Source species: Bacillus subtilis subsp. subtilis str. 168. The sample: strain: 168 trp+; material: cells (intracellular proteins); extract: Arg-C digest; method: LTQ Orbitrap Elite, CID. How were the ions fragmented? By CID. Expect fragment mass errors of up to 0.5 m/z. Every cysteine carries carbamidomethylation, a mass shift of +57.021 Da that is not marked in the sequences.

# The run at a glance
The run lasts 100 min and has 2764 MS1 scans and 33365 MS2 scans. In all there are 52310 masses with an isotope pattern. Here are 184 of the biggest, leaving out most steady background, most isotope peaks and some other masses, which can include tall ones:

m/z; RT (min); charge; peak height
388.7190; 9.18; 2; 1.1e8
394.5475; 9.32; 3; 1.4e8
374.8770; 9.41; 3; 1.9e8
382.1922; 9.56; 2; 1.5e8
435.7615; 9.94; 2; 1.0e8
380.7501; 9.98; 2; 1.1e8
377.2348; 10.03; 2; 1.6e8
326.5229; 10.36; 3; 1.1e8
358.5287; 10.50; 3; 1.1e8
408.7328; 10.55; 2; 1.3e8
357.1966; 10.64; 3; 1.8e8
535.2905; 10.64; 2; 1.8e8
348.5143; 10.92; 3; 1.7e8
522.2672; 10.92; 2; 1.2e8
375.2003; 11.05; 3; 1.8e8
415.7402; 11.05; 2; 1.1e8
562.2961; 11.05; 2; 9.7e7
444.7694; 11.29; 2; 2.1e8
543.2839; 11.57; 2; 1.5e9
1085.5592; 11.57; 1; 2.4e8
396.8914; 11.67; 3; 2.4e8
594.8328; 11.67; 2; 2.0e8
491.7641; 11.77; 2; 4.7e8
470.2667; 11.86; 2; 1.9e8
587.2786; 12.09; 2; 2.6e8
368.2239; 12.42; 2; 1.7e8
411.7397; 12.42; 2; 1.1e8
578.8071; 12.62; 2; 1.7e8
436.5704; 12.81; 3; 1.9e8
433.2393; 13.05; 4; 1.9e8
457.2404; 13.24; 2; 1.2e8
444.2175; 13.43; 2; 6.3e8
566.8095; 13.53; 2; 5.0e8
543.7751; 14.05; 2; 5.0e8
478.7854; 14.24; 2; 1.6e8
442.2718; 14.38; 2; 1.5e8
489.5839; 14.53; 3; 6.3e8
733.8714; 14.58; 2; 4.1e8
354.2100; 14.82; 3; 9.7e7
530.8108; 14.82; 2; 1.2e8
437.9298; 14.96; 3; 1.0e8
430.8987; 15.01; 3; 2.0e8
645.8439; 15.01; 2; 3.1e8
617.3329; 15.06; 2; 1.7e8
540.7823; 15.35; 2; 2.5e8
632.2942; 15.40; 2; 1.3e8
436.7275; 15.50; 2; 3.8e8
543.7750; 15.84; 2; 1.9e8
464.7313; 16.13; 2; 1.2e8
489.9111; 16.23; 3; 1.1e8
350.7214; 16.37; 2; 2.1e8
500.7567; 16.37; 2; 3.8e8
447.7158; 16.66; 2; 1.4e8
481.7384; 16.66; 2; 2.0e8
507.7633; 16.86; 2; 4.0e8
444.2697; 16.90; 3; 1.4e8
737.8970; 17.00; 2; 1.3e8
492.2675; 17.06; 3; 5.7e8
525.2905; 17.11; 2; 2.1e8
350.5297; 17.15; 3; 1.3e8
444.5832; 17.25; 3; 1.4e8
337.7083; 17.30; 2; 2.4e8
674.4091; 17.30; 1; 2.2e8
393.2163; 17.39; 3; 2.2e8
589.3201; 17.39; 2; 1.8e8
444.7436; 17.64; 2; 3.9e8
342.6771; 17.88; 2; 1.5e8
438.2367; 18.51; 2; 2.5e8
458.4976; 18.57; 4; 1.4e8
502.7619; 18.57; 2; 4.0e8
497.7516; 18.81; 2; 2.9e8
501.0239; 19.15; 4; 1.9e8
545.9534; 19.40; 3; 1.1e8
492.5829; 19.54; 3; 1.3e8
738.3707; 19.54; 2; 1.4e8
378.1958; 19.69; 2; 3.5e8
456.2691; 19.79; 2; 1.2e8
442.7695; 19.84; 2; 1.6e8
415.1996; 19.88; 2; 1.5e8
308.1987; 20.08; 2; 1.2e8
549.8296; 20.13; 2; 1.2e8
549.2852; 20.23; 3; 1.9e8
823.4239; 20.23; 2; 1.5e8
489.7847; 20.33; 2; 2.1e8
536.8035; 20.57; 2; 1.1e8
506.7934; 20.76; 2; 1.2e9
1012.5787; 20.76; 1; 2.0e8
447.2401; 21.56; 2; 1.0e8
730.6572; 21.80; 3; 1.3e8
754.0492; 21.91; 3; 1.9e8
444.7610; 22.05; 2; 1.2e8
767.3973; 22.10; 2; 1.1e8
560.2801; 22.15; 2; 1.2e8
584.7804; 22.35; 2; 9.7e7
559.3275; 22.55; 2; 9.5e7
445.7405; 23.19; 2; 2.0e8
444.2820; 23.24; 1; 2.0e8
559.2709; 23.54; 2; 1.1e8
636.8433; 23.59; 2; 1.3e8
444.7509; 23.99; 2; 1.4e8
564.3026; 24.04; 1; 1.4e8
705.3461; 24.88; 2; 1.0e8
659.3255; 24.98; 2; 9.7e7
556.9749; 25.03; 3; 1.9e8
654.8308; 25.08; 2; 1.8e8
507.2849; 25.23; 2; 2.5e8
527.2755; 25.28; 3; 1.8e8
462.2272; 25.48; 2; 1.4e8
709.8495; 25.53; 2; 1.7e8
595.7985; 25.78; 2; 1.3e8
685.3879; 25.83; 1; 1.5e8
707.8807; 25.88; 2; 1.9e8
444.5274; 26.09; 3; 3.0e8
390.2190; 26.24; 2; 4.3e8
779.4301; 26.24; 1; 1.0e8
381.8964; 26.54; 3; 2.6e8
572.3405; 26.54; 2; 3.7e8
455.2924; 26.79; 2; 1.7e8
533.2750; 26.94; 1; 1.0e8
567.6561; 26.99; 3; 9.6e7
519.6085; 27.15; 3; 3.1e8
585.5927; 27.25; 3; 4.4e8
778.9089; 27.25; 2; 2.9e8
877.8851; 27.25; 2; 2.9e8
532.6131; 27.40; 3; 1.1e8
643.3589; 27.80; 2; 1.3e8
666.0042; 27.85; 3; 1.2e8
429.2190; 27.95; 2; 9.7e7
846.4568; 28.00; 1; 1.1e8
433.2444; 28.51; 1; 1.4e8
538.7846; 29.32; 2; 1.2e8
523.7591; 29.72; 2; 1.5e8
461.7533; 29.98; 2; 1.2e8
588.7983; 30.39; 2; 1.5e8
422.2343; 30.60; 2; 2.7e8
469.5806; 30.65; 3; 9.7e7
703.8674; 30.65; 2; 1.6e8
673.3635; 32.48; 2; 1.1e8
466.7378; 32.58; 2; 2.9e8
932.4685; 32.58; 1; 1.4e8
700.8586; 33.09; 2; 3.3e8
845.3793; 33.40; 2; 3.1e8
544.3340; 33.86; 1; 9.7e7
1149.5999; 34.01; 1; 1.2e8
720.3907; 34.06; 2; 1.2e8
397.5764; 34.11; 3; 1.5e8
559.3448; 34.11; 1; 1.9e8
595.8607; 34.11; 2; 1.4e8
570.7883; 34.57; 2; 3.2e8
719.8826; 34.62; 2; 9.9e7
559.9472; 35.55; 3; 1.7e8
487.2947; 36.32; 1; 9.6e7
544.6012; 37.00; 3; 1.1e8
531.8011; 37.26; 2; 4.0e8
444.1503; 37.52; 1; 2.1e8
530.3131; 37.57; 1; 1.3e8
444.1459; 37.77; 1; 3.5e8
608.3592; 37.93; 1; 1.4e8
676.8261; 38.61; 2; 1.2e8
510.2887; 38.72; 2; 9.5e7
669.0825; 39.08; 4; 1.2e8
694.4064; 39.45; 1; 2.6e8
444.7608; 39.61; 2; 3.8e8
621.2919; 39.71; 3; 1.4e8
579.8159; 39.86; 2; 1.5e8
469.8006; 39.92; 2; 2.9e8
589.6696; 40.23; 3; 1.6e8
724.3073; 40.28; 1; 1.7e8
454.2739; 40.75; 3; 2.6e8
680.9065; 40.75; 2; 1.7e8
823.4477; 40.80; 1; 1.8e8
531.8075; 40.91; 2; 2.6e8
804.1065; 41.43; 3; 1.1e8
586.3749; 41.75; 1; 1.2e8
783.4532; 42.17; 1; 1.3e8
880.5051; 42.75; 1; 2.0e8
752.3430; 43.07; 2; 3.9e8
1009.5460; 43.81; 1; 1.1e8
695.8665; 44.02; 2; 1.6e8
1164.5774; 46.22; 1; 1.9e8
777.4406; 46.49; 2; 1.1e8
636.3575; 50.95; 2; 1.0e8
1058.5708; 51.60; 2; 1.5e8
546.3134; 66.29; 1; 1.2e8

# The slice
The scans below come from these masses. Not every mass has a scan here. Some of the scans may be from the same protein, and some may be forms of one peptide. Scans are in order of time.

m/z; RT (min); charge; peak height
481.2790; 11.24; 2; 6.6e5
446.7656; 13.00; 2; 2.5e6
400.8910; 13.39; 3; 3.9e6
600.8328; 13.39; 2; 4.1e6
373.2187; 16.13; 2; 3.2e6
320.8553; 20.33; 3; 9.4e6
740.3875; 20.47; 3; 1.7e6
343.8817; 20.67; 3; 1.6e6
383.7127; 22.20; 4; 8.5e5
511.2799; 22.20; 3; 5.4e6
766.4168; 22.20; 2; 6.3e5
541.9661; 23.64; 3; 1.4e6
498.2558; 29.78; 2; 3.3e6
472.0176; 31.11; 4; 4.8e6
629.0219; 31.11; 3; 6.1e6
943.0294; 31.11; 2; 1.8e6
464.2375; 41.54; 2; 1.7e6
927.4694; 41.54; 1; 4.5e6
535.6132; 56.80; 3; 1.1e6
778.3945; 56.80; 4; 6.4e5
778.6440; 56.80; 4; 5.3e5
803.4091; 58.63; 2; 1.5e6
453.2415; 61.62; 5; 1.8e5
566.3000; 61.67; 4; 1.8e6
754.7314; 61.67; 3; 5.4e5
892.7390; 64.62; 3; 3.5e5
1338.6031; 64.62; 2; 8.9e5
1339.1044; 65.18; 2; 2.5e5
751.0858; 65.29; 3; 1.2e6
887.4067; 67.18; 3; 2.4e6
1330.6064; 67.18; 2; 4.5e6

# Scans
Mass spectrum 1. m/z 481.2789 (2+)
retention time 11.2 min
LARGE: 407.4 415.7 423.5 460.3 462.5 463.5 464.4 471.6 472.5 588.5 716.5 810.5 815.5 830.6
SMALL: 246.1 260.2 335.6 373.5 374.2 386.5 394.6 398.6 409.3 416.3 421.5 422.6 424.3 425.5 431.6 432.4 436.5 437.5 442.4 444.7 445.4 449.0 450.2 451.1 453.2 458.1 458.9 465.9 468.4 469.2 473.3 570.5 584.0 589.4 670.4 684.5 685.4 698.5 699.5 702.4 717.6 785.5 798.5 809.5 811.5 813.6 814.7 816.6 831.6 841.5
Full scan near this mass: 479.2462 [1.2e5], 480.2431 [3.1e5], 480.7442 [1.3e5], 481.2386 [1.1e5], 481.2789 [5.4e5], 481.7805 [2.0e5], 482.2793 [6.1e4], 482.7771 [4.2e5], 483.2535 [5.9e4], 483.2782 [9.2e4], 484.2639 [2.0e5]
Possible identities:
* MNQKSILK [99%]
Protein: Ribosomal silencing factor RsfS (rsfS, P54457)
Peak identities: 415.7 -> y7(2+); 716.5 -> y6; 815.5 -> b7; 460.3 -> y4; 588.5 -> y5; 830.6 -> y7; 813.6 -> y7-17; 699.5 -> y6-17; 702.4 -> b6; 684.5 -> b6-18; 246.1 -> b2; 717.6 -> y6 iso1; 442.4 -> y4-18; 816.6 -> b7 iso1; 814.7 -> y7-17 iso1; 374.2 -> b3; 698.5 -> y6-18; 831.6 -> y7 iso1; 373.5 -> y3; 798.5 -> b7-17; 570.5 -> y5-18

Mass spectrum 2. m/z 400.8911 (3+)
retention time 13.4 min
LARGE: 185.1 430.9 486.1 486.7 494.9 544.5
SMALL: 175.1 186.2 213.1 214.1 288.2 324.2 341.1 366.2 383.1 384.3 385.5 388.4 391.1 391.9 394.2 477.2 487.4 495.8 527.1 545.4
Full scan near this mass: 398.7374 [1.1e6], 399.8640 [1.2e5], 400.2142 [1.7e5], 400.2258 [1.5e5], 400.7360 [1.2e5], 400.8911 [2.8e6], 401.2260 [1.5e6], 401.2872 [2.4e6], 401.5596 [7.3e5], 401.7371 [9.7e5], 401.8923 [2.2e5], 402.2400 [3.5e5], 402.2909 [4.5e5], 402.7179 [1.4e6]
Possible identities:
* LVQGIDKDNAK [90%]
Protein: Nucleotide-binding protein BSU11020 (yitK, O06746)
Peak identities: 494.9 -> y9(2+); 544.5 -> y10(2+); 185.1 -> a2; 430.9 -> y8(2+); 213.1 -> b2

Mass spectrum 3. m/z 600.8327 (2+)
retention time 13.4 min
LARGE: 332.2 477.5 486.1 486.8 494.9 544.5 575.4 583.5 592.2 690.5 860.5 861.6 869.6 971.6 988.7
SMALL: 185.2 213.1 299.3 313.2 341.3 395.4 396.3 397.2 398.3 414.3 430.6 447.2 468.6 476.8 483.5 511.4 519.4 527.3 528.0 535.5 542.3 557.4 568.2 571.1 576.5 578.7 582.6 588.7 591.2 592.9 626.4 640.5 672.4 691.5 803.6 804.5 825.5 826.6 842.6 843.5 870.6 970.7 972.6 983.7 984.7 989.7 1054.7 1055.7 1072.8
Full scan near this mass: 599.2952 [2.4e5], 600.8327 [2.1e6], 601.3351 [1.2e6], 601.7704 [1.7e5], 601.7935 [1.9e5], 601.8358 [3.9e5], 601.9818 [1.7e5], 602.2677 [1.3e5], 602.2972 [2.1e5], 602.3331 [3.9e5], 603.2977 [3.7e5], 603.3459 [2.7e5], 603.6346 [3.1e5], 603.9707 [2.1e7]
Same neutral mass as scan 2, at another charge and at about the same time. The peaks in common include that scan's b2, y9(2+) and y10(2+).
Possible identities:
* LVQGIDKDNAK [99%]
Protein: Nucleotide-binding protein BSU11020 (yitK, O06746)
Peak identities: 486.1 -> y9-18(2+); 494.9 -> y9(2+); 860.5 -> y8; 690.5 -> y6; 544.5 -> y10(2+); 575.4 -> y5; 971.6 -> y9-17; 592.2 -> precursor-18(2+); 861.6 -> y8 iso1; 869.6 -> b8; 332.2 -> y3; 988.7 -> y9; 972.6 -> y9-17 iso1; 803.6 -> y7; 691.5 -> y6 iso1; 1054.7 -> b10; 626.4 -> b6; 447.2 -> y4; 398.3 -> b4; 870.6 -> b8 iso1; 842.6 -> y8-18; 185.2 -> a2; 341.3 -> b3; 989.7 -> y9 iso1; 213.1 -> b2; 576.5 -> y5 iso1; 557.4 -> y5-18; 1055.7 -> b10 iso1; 983.7 -> b9; 313.2 -> a3; 511.4 -> b5; 672.4 -> y6-18; 804.5 -> y7 iso1

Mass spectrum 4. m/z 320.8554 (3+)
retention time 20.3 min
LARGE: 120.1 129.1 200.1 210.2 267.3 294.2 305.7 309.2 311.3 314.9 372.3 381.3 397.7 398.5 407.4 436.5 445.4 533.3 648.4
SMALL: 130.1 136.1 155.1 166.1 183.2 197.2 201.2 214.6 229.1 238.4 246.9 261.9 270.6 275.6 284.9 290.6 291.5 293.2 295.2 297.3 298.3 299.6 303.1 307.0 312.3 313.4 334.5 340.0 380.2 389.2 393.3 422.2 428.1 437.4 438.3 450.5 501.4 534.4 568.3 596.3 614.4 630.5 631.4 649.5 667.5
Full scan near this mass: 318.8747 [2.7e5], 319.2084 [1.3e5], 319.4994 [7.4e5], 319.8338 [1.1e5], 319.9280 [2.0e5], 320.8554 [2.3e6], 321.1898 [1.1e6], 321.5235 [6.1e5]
Possible identities:
* AGGAYLPIAK [85%]
* none of these [15%]
Protein: Fengycin synthetase FenE (fenE, O30981)
Peak identities: 314.9 -> precursor-18(3+); 372.3 -> b8(2+); 445.4 -> y9(2+); 129.1 -> b2; 267.3 -> b6(2+); 200.1 -> y2-18; 533.3 -> b6; 166.1 -> y3(2+); 534.4 -> b6 iso1

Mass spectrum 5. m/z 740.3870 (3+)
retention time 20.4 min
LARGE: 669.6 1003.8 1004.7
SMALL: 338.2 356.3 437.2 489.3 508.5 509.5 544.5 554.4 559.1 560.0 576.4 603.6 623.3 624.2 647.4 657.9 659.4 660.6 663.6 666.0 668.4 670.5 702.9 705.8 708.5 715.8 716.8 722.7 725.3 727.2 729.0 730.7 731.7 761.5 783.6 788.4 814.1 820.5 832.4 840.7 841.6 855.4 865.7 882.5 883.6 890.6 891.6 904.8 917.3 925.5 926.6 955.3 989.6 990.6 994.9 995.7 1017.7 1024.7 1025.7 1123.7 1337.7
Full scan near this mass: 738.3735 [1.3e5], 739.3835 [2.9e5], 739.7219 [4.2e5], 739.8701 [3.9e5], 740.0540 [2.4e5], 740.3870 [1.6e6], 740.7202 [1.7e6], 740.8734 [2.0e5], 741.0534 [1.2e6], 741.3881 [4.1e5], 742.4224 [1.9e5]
Possible identities:
* NVPTKNIDYGKVENASGGTVR [99%]
Protein: Nucleotide-binding protein BSU11020 (yitK, O06746)
Peak identities: 669.6 -> y13(2+); 1003.8 -> y19(2+); 890.6 -> y9; 882.5 -> b8; 840.7 -> y16(2+); 989.6 -> y10; 576.4 -> y6; 761.5 -> y8; 647.4 -> y7; 955.3 -> y18(2+); 990.6 -> y10 iso1; 904.8 -> y17(2+); 891.6 -> y9 iso1; 883.6 -> b8 iso1; 1337.7 -> y13

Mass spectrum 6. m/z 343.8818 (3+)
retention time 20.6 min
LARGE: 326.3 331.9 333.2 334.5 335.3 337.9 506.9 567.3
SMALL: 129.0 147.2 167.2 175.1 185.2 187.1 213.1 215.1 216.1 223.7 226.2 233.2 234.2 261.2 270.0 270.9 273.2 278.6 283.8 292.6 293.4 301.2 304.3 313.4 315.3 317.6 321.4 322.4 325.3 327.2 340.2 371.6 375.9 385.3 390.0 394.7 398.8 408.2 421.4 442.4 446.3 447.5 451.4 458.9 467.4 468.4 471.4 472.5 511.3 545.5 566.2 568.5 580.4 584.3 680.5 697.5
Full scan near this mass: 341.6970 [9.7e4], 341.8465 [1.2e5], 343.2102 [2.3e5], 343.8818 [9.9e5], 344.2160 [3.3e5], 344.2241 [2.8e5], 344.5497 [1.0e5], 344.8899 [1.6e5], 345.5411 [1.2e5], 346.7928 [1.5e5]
Possible identities:
* QLKDVLVSK [99%]
Protein: Nucleotide-binding protein BSU11020 (yitK, O06746)
Peak identities: 337.9 -> precursor-18(3+); 333.2 -> y3; 567.3 -> b5-17; 446.3 -> y4; 234.2 -> y2; 223.7 -> y4(2+); 584.3 -> b5; 292.6 -> b5(2+); 394.7 -> y7(2+); 216.1 -> y2-18; 398.8 -> b7(2+); 167.2 -> y3(2+); 447.5 -> y4 iso1; 568.5 -> b5-17 iso1

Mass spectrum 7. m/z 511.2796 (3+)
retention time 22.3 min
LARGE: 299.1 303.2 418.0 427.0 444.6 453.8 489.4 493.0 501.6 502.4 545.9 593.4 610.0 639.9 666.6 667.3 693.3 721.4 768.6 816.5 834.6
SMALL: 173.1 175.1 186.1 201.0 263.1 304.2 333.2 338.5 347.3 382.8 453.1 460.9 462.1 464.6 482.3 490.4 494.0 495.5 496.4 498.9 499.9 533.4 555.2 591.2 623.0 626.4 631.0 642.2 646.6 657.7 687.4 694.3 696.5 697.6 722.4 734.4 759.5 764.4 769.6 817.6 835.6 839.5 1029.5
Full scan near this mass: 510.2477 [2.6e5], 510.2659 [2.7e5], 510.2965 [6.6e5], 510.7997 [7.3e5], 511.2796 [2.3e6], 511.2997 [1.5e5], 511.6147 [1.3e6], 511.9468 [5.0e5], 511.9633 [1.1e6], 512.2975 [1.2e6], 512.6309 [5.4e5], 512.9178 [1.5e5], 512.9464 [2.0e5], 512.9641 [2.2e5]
Possible identities:
* SILKIAAAACDDKR [99%]
Protein: Ribosomal silencing factor RsfS (rsfS, P54457)
Peak identities: 666.6 -> y12(2+); 610.0 -> y11(2+); 545.9 -> y10(2+); 303.2 -> y2; 444.6 -> y12(3+) or y8-18(2+); 489.4 -> y9(2+); 418.0 -> y7(2+) or y3; 693.3 -> y5; 453.8 -> y8(2+); 768.6 -> b8; 173.1 -> a2; 382.8 -> y6(2+); 533.4 -> y4; 201.0 -> b2; 347.3 -> y5(2+); 555.2 -> b5; 839.5 -> b9; 697.6 -> b7; 764.4 -> y6; 626.4 -> b6; 175.1 -> y1; 694.3 -> y5 iso1; 769.6 -> b8 iso1

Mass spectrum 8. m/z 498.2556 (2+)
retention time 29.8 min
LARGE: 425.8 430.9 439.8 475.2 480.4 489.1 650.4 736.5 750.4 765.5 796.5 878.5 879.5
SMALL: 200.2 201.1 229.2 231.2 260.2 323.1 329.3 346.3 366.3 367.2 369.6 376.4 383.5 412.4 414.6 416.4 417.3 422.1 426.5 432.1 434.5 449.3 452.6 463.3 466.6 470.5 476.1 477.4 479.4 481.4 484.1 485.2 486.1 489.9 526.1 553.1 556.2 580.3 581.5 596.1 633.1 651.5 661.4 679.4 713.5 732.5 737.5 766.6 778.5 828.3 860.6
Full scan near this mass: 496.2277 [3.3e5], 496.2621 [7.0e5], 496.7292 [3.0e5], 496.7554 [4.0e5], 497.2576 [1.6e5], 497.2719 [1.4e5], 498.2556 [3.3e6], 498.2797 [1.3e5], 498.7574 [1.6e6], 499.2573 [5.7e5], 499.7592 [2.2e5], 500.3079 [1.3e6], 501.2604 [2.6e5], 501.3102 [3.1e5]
Possible identities:
* AKESSFDIV [99%]
Protein: Nucleotide-binding protein BSU11020 (yitK, O06746)
Peak identities: 878.5 -> b8; 439.8 -> b8(2+); 765.5 -> b7; 879.5 -> b8 iso1; 650.4 -> b6; 796.5 -> y7; 766.6 -> b7 iso1; 416.4 -> b4; 231.2 -> y2; 200.2 -> b2; 346.3 -> y3; 651.5 -> b6 iso1; 778.5 -> y7-18; 417.3 -> b4 iso1; 860.6 -> b8-18; 329.3 -> b3

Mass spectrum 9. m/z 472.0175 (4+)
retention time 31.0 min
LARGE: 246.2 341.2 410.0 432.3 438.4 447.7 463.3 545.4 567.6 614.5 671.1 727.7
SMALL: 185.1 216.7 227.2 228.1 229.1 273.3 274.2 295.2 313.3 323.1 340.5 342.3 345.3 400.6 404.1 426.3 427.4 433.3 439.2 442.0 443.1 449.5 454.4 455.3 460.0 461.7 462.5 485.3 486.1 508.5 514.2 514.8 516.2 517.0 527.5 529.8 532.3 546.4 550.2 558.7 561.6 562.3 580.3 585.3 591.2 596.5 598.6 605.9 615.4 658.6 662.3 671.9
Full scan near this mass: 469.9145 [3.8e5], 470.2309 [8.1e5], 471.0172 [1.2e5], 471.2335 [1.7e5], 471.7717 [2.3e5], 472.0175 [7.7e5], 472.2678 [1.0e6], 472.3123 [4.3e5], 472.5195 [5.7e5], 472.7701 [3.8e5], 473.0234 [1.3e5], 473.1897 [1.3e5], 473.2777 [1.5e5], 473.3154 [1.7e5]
Possible identities:
* VTGKNKDDLQQIISAVR [99%]
Protein: Nucleotide-binding protein BSU11020 (yitK, O06746)
Peak identities: 671.1 -> b12(2+); 614.5 -> b11(2+); 432.3 -> y4; 545.4 -> y5; 447.7 -> b12(3+); 410.0 -> b11(3+); 727.7 -> b13(2+); 485.3 -> b13(3+); 433.3 -> y4 iso1; 546.4 -> y5 iso1; 345.3 -> y3

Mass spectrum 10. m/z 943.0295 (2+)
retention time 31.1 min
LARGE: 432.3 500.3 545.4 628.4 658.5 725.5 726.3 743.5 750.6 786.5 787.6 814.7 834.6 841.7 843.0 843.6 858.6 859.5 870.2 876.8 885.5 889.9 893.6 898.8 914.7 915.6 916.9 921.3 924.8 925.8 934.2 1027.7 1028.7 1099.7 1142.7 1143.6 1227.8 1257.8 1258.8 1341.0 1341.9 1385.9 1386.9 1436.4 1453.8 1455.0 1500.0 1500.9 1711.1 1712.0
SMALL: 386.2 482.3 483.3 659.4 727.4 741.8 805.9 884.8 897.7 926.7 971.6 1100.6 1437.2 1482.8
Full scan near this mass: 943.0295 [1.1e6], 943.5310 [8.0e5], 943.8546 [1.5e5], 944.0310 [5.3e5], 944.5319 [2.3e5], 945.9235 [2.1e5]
Possible identities:
* VTGKNKDDLQQIISAVR [99%]
Protein: Nucleotide-binding protein BSU11020 (yitK, O06746)
Peak identities: 1257.8 -> y11; 1027.7 -> y9; 1142.7 -> y10; 1385.9 -> y12; 893.6 -> y16(2+); 1143.6 -> y10 iso1; 843.0 -> y15(2+); 858.6 -> b8; 1500.9 -> y13 iso1; 786.5 -> y7; 1258.8 -> y11 iso1; 1500.0 -> y13; 432.3 -> y4; 1028.7 -> y9 iso1; 658.5 -> y6; 914.7 -> y8; 545.4 -> y5; 1453.8 -> b13; 1386.9 -> y12 iso1; 1099.7 -> b10; 725.5 -> b7-18; 743.5 -> b7; 750.6 -> y13(2+); 814.7 -> y14(2+); 500.3 -> b5; 1711.1 -> b16; 1455.0 -> b13 iso1; 915.6 -> y8 iso1; 628.4 -> b6; 1712.0 -> b16 iso1; 1227.8 -> b11; 934.2 -> precursor-18(2+); 726.3 -> b7-18 iso1; 787.6 -> y7 iso1; 859.5 -> b8 iso1; 884.8 -> y16-18(2+); 659.4 -> y6 iso1; 1482.8 -> y13-17; 482.3 -> b5-18; 1100.6 -> b10 iso1; 897.7 -> y8-17; 386.2 -> b4; 971.6 -> b9

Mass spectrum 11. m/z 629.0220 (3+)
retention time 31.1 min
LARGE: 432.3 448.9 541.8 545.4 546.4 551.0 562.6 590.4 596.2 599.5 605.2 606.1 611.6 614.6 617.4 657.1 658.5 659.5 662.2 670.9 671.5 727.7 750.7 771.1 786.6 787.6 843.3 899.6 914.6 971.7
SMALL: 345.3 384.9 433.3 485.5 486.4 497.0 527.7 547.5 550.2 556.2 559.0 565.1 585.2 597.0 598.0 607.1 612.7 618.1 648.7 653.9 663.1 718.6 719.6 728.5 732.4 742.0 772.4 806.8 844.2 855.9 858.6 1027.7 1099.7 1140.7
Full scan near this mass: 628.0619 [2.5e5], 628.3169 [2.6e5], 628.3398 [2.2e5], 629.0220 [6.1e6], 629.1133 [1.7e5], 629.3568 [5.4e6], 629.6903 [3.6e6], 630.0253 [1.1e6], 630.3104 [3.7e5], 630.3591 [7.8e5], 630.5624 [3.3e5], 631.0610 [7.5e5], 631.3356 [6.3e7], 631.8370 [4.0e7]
The same neutral mass as scan 10, in a different charge state and at about the same time. Recurring here: that scan's y4, y5, y6, y7, y8, y9, y13(2+) and y15(2+).
Possible identities:
* VTGKNKDDLQQIISAVR [99%]
Protein: Nucleotide-binding protein BSU11020 (yitK, O06746)
Peak identities: 545.4 -> y5; 658.5 -> y6; 432.3 -> y4; 786.6 -> y7; 843.3 -> y15(2+); 614.6 -> b11(2+); 596.2 -> y16(3+); 750.7 -> y13(2+); 670.9 -> b12(2+); 546.4 -> y5 iso1; 727.7 -> b13(2+); 659.5 -> y6 iso1; 771.1 -> b14(2+); 787.6 -> y7 iso1; 971.7 -> b9; 448.9 -> y8-18(2+); 914.6 -> y8; 858.6 -> b8; 433.3 -> y4 iso1; 718.6 -> b13-18(2+); 1027.7 -> y9; 345.3 -> y3; 1099.7 -> b10; 855.9 -> b16(2+)

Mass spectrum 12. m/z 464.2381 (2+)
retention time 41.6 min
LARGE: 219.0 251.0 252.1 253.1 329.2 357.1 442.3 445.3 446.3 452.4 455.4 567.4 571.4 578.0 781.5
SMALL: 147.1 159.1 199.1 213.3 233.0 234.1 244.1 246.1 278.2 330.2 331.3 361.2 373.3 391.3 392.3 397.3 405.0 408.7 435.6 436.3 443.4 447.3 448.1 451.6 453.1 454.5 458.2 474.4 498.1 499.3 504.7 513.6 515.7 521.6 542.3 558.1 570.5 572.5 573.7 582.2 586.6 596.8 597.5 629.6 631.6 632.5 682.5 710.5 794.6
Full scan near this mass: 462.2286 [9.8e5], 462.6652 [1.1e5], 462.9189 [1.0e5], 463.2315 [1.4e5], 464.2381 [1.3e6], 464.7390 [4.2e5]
Possible identities:
* GADLPIDVQ [99%]
Protein: Nucleotide-binding protein BSU11020 (yitK, O06746)
Peak identities: 571.4 -> y5; 357.1 -> b4; 781.5 -> b8; 455.4 -> precursor-18(2+); 567.4 -> b6; 361.2 -> y3; 244.1 -> b3; 682.5 -> b7; 147.1 -> y1; 436.3 -> b5-18; 246.1 -> y2; 572.5 -> y5 iso1; 474.4 -> y4

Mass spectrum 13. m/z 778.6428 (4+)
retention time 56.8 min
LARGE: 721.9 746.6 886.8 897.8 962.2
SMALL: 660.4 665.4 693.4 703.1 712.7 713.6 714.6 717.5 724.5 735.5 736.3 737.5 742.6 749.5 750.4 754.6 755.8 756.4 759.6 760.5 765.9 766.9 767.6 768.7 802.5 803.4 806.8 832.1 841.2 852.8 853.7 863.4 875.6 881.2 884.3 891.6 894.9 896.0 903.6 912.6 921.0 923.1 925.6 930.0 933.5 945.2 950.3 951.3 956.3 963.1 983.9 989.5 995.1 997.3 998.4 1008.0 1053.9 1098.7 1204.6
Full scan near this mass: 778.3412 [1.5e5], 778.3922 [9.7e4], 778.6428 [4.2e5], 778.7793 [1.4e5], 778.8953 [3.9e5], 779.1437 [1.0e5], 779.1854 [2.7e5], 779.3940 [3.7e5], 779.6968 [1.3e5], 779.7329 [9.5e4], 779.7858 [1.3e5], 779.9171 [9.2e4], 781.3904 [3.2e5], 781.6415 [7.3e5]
Possible identities:
* GAVPEHLTSLIAKMEEMGVTIKDEGEGLR selected as M+1 [85%]
* none of these [15%]
Protein: UDP-N-acetylglucosamine 1-carboxyvinyltransferase 1 (murAA, P70965)
Peak identities: 897.8 -> y16(2+); 886.8 -> y24(3+); 665.4 -> b19(3+) or y18(3+); 660.4 -> y6

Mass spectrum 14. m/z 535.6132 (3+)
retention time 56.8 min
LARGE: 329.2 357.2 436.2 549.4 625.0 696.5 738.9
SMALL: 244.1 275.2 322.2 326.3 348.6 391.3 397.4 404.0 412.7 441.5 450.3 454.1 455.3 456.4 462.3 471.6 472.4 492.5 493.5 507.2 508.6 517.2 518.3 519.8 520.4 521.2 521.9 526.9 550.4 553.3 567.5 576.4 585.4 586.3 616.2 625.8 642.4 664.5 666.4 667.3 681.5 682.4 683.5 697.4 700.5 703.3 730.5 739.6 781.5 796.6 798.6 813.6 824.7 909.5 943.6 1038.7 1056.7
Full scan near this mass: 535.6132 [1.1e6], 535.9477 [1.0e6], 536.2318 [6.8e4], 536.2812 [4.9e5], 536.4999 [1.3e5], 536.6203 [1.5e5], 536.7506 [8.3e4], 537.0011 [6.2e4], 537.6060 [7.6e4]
Compared with scan 12, the neutral mass is about 677.36 Da heavier. Shared peaks include scan 12's b3, b4, b7 and b8. Shifted by that mass: that scan's y1 to 824.7 (y6 here).
Possible identities:
* GADLPIDVQFINFR [99%]
Protein: Nucleotide-binding protein BSU11020 (yitK, O06746)
Peak identities: 625.0 -> y10(2+); 696.5 -> y5; 549.4 -> y4; 738.9 -> y12(2+); 436.2 -> y3 or b5-18; 357.2 -> b4; 329.2 -> a4; 682.4 -> b7; 681.5 -> y11(2+); 909.5 -> b9; 824.7 -> y6; 455.3 -> b9(2+); 244.1 -> b3; 781.5 -> b8; 462.3 -> y7(2+); 391.3 -> b8(2+); 585.4 -> b11(2+); 697.4 -> y5 iso1; 1056.7 -> b10; 322.2 -> y2; 550.4 -> y4 iso1; 683.5 -> b7 iso1

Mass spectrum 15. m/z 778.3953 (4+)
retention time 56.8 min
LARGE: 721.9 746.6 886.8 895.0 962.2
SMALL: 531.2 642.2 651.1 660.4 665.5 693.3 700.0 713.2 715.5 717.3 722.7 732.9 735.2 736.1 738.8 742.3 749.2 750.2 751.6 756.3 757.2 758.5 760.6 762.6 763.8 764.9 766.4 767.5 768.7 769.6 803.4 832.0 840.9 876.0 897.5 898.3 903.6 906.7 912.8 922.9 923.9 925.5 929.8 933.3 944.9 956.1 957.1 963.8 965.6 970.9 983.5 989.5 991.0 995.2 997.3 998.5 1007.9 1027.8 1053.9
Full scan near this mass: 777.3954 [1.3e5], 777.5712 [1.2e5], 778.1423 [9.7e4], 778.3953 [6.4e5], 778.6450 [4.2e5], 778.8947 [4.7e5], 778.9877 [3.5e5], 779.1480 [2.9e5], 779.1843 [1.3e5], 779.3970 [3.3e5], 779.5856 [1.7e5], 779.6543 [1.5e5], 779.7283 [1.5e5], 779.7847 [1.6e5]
Possible identities:
* GAVPEHLTSLIAKMEEMGVTIKDEGEGLR [90%]
Protein: UDP-N-acetylglucosamine 1-carboxyvinyltransferase 1 (murAA, P70965)
Peak identities: 886.8 -> y24(3+); 840.9 -> y23(3+); 897.5 -> y16(2+); 660.4 -> y6

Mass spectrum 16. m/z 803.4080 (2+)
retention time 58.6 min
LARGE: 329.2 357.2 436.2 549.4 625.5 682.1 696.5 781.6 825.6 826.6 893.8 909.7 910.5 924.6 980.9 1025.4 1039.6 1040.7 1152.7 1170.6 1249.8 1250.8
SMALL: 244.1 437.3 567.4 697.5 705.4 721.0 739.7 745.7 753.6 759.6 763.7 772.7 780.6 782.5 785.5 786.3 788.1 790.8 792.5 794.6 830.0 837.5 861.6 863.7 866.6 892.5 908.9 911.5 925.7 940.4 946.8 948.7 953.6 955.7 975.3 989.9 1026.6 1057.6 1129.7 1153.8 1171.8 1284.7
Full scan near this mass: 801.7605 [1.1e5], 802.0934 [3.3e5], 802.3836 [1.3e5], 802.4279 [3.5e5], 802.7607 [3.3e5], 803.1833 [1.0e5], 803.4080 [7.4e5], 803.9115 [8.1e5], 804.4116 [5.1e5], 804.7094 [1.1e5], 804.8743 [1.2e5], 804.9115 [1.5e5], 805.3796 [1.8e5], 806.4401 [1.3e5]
Compared with scan 14, this peptide measures about 0.98 Da heavier. The peaks in common include that scan's b3, b4, b8 and y5.
Possible identities:
* GADLPIDVQ(deam)FINFR [99%]
Protein: Nucleotide-binding protein BSU11020 (yitK, O06746)
Peak identities: 1249.8 -> y10; 625.5 -> y10(2+); 1250.8 -> y10 iso1; 825.6 -> y6; 1039.6 -> y8; 682.1 -> y11(2+); 696.5 -> y5; 436.2 -> y3 or b5-18; 781.6 -> b8; 1170.6 -> b11; 924.6 -> y7; 910.5 -> b9; 1040.7 -> y8 iso1; 549.4 -> y4 or b6-18; 826.6 -> y6 iso1; 329.2 -> a4; 1152.7 -> y9; 357.2 -> b4; 1057.6 -> b10; 892.5 -> b9-18; 1171.8 -> b11 iso1; 567.4 -> b6; 697.5 -> y5 iso1; 794.6 -> precursor-18(2+); 925.7 -> y7 iso1; 244.1 -> b3; 782.5 -> b8 iso1; 911.5 -> b9 iso1; 1153.8 -> y9 iso1; 1284.7 -> b12

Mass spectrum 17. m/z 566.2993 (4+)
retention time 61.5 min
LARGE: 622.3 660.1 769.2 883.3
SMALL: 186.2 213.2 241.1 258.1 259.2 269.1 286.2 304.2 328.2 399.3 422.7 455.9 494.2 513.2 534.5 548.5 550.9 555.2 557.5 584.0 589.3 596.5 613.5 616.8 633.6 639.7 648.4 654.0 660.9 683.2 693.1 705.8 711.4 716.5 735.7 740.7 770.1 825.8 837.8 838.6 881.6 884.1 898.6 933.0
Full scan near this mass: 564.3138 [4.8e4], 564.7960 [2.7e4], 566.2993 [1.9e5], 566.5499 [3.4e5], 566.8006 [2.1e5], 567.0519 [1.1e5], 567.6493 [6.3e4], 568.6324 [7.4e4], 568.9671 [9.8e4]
Possible identities:
* WVLVDLGDVVVHVFHKDER [99%]
Protein: Ribosomal silencing factor RsfS (rsfS, P54457)
Peak identities: 660.1 -> y17(3+); 883.3 -> y15(2+); 622.3 -> y16(3+); 769.2 -> y13(2+); 693.1 -> y18(3+); 550.9 -> y14(3+); 633.6 -> y10(2+); 584.0 -> y9(2+); 258.1 -> a2; 716.5 -> b13(2+); 304.2 -> y2; 825.8 -> y14(2+); 683.2 -> y11(2+); 740.7 -> y12(2+); 534.5 -> y8(2+)

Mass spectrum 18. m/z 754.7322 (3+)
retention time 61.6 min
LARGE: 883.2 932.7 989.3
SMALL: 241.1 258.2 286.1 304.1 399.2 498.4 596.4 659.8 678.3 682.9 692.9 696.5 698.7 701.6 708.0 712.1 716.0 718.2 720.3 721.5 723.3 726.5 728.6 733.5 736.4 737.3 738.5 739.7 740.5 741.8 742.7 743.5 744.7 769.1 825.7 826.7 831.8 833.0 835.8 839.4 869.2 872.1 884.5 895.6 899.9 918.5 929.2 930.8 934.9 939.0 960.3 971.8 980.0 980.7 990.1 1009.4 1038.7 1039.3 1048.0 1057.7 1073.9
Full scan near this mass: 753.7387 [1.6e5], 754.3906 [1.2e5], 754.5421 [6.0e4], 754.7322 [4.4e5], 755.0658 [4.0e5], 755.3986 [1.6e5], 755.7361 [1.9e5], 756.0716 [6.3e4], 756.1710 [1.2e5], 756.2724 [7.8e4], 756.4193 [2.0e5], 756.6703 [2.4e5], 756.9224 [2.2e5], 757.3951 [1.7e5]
Same neutral mass as scan 17, in a different charge state and at about the same time. Shared peaks include scan 17's y2, y11(2+), y12(2+), y13(2+), y14(2+), y15(2+) and y17(3+).
Possible identities:
* WVLVDLGDVVVHVFHKDER [99%]
Protein: Ribosomal silencing factor RsfS (rsfS, P54457)
Peak identities: 989.3 -> y17(2+); 932.7 -> y16(2+); 883.2 -> y15(2+); 825.7 -> y14(2+); 769.1 -> y13(2+); 659.8 -> y17(3+); 304.1 -> y2; 258.2 -> a2; 740.5 -> y12(2+); 1038.7 -> y18(2+); 399.2 -> b3; 726.5 -> b6; 682.9 -> y11(2+)

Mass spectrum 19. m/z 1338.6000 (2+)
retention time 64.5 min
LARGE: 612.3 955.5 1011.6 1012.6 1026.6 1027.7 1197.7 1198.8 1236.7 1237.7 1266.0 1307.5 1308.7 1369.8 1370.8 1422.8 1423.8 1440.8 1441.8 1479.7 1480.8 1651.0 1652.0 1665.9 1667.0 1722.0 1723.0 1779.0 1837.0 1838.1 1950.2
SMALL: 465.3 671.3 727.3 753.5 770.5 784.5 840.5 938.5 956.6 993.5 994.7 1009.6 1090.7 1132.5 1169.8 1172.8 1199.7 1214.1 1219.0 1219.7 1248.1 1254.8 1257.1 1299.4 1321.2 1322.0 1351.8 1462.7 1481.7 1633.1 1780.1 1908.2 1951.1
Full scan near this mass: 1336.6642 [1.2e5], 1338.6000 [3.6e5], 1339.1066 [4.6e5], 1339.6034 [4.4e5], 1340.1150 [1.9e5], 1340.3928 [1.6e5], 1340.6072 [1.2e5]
Possible identities:
* SYYNLEKLWGDAPLADLDFGM(ox)NQ [99%]
Protein: Ribosomal silencing factor RsfS (rsfS, P54457)
Peak identities: 1236.7 -> y11; 1479.7 -> y14; 1440.8 -> b12; 1197.7 -> b9; 1307.5 -> y12; 1665.9 -> y15; 1480.8 -> y14 iso1; 1441.8 -> b12 iso1; 1722.0 -> b15; 1198.8 -> b9 iso1; 1237.7 -> y11 iso1; 1011.6 -> b8; 1422.8 -> y13 or b12-18; 1369.8 -> b11; 1651.0 -> b14; 1308.7 -> y12 iso1; 1667.0 -> y15 iso1; 1723.0 -> b15 iso1; 1012.6 -> b8 iso1; 1370.8 -> b11 iso1; 1837.0 -> b16; 1950.2 -> b17; 1838.1 -> b16 iso1; 612.3 -> y5; 1026.6 -> y9; 955.5 -> y8; 1779.0 -> y16; 1027.7 -> y9 iso1; 993.5 -> b8-18; 727.3 -> y6; 1951.1 -> b17 iso1; 1254.8 -> b10; 1219.7 -> y11-17; 840.5 -> y7; 1169.8 -> a9; 956.6 -> y8 iso1; 1633.1 -> b14-18; 753.5 -> b6-17; 465.3 -> y4; 1462.7 -> y14-17; 1780.1 -> y16 iso1; 770.5 -> b6; 1351.8 -> b11-18; 938.5 -> y8-17

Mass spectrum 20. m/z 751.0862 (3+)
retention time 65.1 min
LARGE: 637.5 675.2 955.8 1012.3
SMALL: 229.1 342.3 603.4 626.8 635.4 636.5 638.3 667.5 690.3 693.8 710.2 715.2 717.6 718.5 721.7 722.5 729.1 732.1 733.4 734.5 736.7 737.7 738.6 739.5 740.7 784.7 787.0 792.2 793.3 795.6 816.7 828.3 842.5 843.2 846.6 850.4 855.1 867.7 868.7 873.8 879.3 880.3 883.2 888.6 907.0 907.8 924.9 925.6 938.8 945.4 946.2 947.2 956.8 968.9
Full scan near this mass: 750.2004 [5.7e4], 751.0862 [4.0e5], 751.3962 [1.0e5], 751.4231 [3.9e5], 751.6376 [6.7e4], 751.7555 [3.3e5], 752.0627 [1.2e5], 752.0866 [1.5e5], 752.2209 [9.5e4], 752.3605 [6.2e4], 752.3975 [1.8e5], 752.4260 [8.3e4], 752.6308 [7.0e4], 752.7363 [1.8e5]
Possible identities:
* VELPEVQNAIQIALKEISTR [99%]
Protein: Nucleotide-binding protein BSU11020 (yitK, O06746)
Peak identities: 955.8 -> y17(2+); 637.5 -> y17(3+); 675.2 -> y18(3+); 1012.3 -> y18(2+); 793.3 -> y14(2+); 842.5 -> y15(2+); 729.1 -> y13(2+); 733.4 -> y6; 229.1 -> b2; 945.4 -> b17(2+); 342.3 -> b3; 734.5 -> y6 iso1

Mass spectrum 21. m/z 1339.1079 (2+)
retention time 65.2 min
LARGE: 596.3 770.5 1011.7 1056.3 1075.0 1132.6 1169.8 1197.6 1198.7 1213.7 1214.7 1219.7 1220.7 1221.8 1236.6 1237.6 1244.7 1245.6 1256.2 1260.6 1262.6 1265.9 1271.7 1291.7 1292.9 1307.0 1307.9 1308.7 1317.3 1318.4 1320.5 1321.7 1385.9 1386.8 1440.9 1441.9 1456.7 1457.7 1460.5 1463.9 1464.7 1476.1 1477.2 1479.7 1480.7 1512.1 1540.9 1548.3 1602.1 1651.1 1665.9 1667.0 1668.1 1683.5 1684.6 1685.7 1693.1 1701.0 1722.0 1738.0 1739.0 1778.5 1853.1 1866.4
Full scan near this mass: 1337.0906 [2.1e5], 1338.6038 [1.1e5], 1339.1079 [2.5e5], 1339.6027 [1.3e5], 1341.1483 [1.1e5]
Possible identities:
* SYYNLEKLWGDAPLADLDFGM(ox)N(deam)Q [50%]
* SYYNLEKLWGDAPLADLDFGM(ox)NQ(deam) [35%]
* none of these [15%]
The site of the modification is ambiguous.
Protein: Ribosomal silencing factor RsfS (rsfS, P54457)
Peak identities (first sequence): 1220.7 -> y11-17; 1667.0 -> y15; 1237.6 -> y11; 1011.7 -> b8; 1440.9 -> b12; 1197.6 -> b9; 1480.7 -> y14; 1722.0 -> b15; 1221.8 -> y11-17 iso1; 1651.1 -> b14; 596.3 -> y5-17; 1132.6 -> y20(2+); 1441.9 -> b12 iso1; 1198.7 -> b9 iso1; 770.5 -> b6; 1668.1 -> y15 iso1; 1308.7 -> y12

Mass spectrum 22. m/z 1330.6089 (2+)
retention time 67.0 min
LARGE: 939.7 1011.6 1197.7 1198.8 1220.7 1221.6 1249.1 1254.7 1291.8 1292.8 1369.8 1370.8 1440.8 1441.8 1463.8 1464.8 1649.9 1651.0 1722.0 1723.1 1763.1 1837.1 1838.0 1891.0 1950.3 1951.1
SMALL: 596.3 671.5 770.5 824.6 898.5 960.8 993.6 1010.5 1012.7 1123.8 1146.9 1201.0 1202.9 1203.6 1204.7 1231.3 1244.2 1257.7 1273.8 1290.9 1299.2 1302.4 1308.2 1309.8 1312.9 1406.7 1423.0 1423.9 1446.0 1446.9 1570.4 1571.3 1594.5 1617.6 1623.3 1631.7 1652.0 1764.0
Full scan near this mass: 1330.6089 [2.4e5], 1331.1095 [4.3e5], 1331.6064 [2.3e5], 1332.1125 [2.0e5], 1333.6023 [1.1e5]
Relative to scan 19, this peptide measures about 15.98 Da lighter. Shared peaks include scan 19's b6, b8, b9, b10, b11, b12, b15 and b16. Moved by the same mass: scan 19's y5 to 596.3, y7 to 824.6, y8 to 939.7, y9 to 1010.5, y11 to 1220.7.
Possible identities:
* SYYNLEKLWGDAPLADLDFGMNQ [99%]
Protein: Ribosomal silencing factor RsfS (rsfS, P54457)
Peak identities: 1220.7 -> y11; 1197.7 -> b9; 1463.8 -> y14; 1440.8 -> b12; 1649.9 -> y15; 1198.8 -> b9 iso1; 1221.6 -> y11 iso1; 1441.8 -> b12 iso1; 1464.8 -> y14 iso1; 1011.6 -> b8; 1369.8 -> b11; 1291.8 -> y12; 1723.1 -> b15 iso1; 1722.0 -> b15; 1254.7 -> b10; 1292.8 -> y12 iso1; 1891.0 -> y17; 1370.8 -> b11 iso1; 1837.1 -> b16; 939.7 -> y8; 1763.1 -> y16; 1838.0 -> b16 iso1; 824.6 -> y7; 596.3 -> y5; 993.6 -> y9-17 or b8-18; 1012.7 -> b8 iso1; 1010.5 -> y9; 1423.9 -> b12-17; 1203.6 -> y11-17; 1406.7 -> y13; 1764.0 -> y16 iso1; 770.5 -> b6; 1631.7 -> y15-18; 1273.8 -> y12-18; 1123.8 -> y10; 1257.7 -> b22(2+); 898.5 -> b7

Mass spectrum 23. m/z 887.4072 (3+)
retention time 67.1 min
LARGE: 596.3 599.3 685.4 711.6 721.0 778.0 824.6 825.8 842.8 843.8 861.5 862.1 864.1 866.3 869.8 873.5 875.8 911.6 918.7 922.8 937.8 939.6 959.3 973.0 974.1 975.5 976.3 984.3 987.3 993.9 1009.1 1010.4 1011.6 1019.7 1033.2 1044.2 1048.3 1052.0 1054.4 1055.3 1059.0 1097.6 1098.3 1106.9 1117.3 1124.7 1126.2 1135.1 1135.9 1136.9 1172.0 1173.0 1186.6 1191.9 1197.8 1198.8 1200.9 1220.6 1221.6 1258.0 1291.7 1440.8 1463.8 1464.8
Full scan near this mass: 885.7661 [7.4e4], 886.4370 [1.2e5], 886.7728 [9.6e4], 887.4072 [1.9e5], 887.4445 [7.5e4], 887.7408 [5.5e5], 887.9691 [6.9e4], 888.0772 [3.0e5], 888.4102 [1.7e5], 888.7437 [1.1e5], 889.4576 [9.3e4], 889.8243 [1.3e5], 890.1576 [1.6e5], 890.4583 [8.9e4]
The same neutral mass as scan 22, in a different charge state and at about the same time. Recurring here: scan 22's b12, b22(2+), y5, y7, y8, y11, y12 and y14.
Possible identities:
* SYYNLEKLWGDAPLADLDFGMNQ [99%]
Protein: Ribosomal silencing factor RsfS (rsfS, P54457)
Peak identities: 1200.9 -> b21(2+); 1220.6 -> y11; 861.5 -> b15(2+); 1463.8 -> y14; 1011.6 -> b8; 1010.4 -> y9 or y18(2+); 1106.9 -> b19(2+); 1258.0 -> b22(2+); 1033.2 -> b18(2+); 1135.1 -> b20(2+); 721.0 -> b12(2+); 1291.7 -> y12; 975.5 -> b17(2+); 1440.8 -> b12; 1197.8 -> b9; 596.3 -> y5; 1198.8 -> b9 iso1; 1464.8 -> y14 iso1; 939.6 -> y8; 1097.6 -> b19-18(2+); 685.4 -> b11(2+); 824.6 -> y7; 1221.6 -> y11 iso1; 1126.2 -> b20-18(2+)

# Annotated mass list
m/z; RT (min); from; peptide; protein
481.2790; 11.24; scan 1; MNQKSILK; rsfS
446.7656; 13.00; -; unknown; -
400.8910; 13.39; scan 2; LVQGIDKDNAK; yitK
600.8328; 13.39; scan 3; LVQGIDKDNAK; yitK
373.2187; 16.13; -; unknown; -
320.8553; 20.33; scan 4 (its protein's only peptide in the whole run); AGGAYLPIAK; fenE (rests on one peptide)
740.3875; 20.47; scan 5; NVPTKNIDYGKVENASGGTVR; yitK
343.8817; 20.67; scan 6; QLKDVLVSK; yitK
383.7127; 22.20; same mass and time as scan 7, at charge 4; SILKIAAAACDDKR; rsfS
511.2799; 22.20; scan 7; SILKIAAAACDDKR; rsfS
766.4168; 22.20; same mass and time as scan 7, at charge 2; SILKIAAAACDDKR; rsfS
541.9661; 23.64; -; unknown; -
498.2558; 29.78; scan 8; AKESSFDIV; yitK
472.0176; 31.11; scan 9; VTGKNKDDLQQIISAVR; yitK
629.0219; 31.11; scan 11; VTGKNKDDLQQIISAVR; yitK
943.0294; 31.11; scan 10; VTGKNKDDLQQIISAVR; yitK
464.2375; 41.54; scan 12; GADLPIDVQ; yitK
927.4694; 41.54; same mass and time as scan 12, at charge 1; GADLPIDVQ; yitK
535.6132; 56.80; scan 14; GADLPIDVQFINFR; yitK
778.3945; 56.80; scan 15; GAVPEHLTSLIAKMEEMGVTIKDEGEGLR; murAA
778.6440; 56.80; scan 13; GAVPEHLTSLIAKMEEMGVTIKDEGEGLR selected as M+1; murAA
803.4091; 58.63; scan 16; GADLPIDVQ(deam)FINFR; yitK
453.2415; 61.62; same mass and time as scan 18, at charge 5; WVLVDLGDVVVHVFHKDER; rsfS
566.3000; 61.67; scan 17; WVLVDLGDVVVHVFHKDER; rsfS
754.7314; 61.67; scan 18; WVLVDLGDVVVHVFHKDER; rsfS
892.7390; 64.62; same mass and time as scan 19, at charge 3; SYYNLEKLWGDAPLADLDFGM(ox)NQ; rsfS
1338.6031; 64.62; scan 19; SYYNLEKLWGDAPLADLDFGM(ox)NQ; rsfS
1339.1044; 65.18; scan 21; SYYNLEKLWGDAPLADLDFGM(ox)N(deam)Q (site uncertain); rsfS
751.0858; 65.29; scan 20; VELPEVQNAIQIALKEISTR; yitK
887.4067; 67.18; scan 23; SYYNLEKLWGDAPLADLDFGMNQ; rsfS
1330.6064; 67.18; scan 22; SYYNLEKLWGDAPLADLDFGMNQ; rsfS

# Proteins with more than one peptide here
- Scans 1, 7, 17, 18, 19, 21, 22 and 23: 4 peptides of Ribosomal silencing factor RsfS (rsfS, P54457). These scans cover residues 1-18 and 77-118 of its 118 residues.
- Scans 2, 3, 5, 6, 8, 9, 10, 11, 12, 14, 16 and 20: 8 peptides of Nucleotide-binding protein BSU11020 (yitK, O06746). These scans cover residues 2-10, 13-32, 61-69, 74-94, 99-109 and 133-163 of its 163 residues.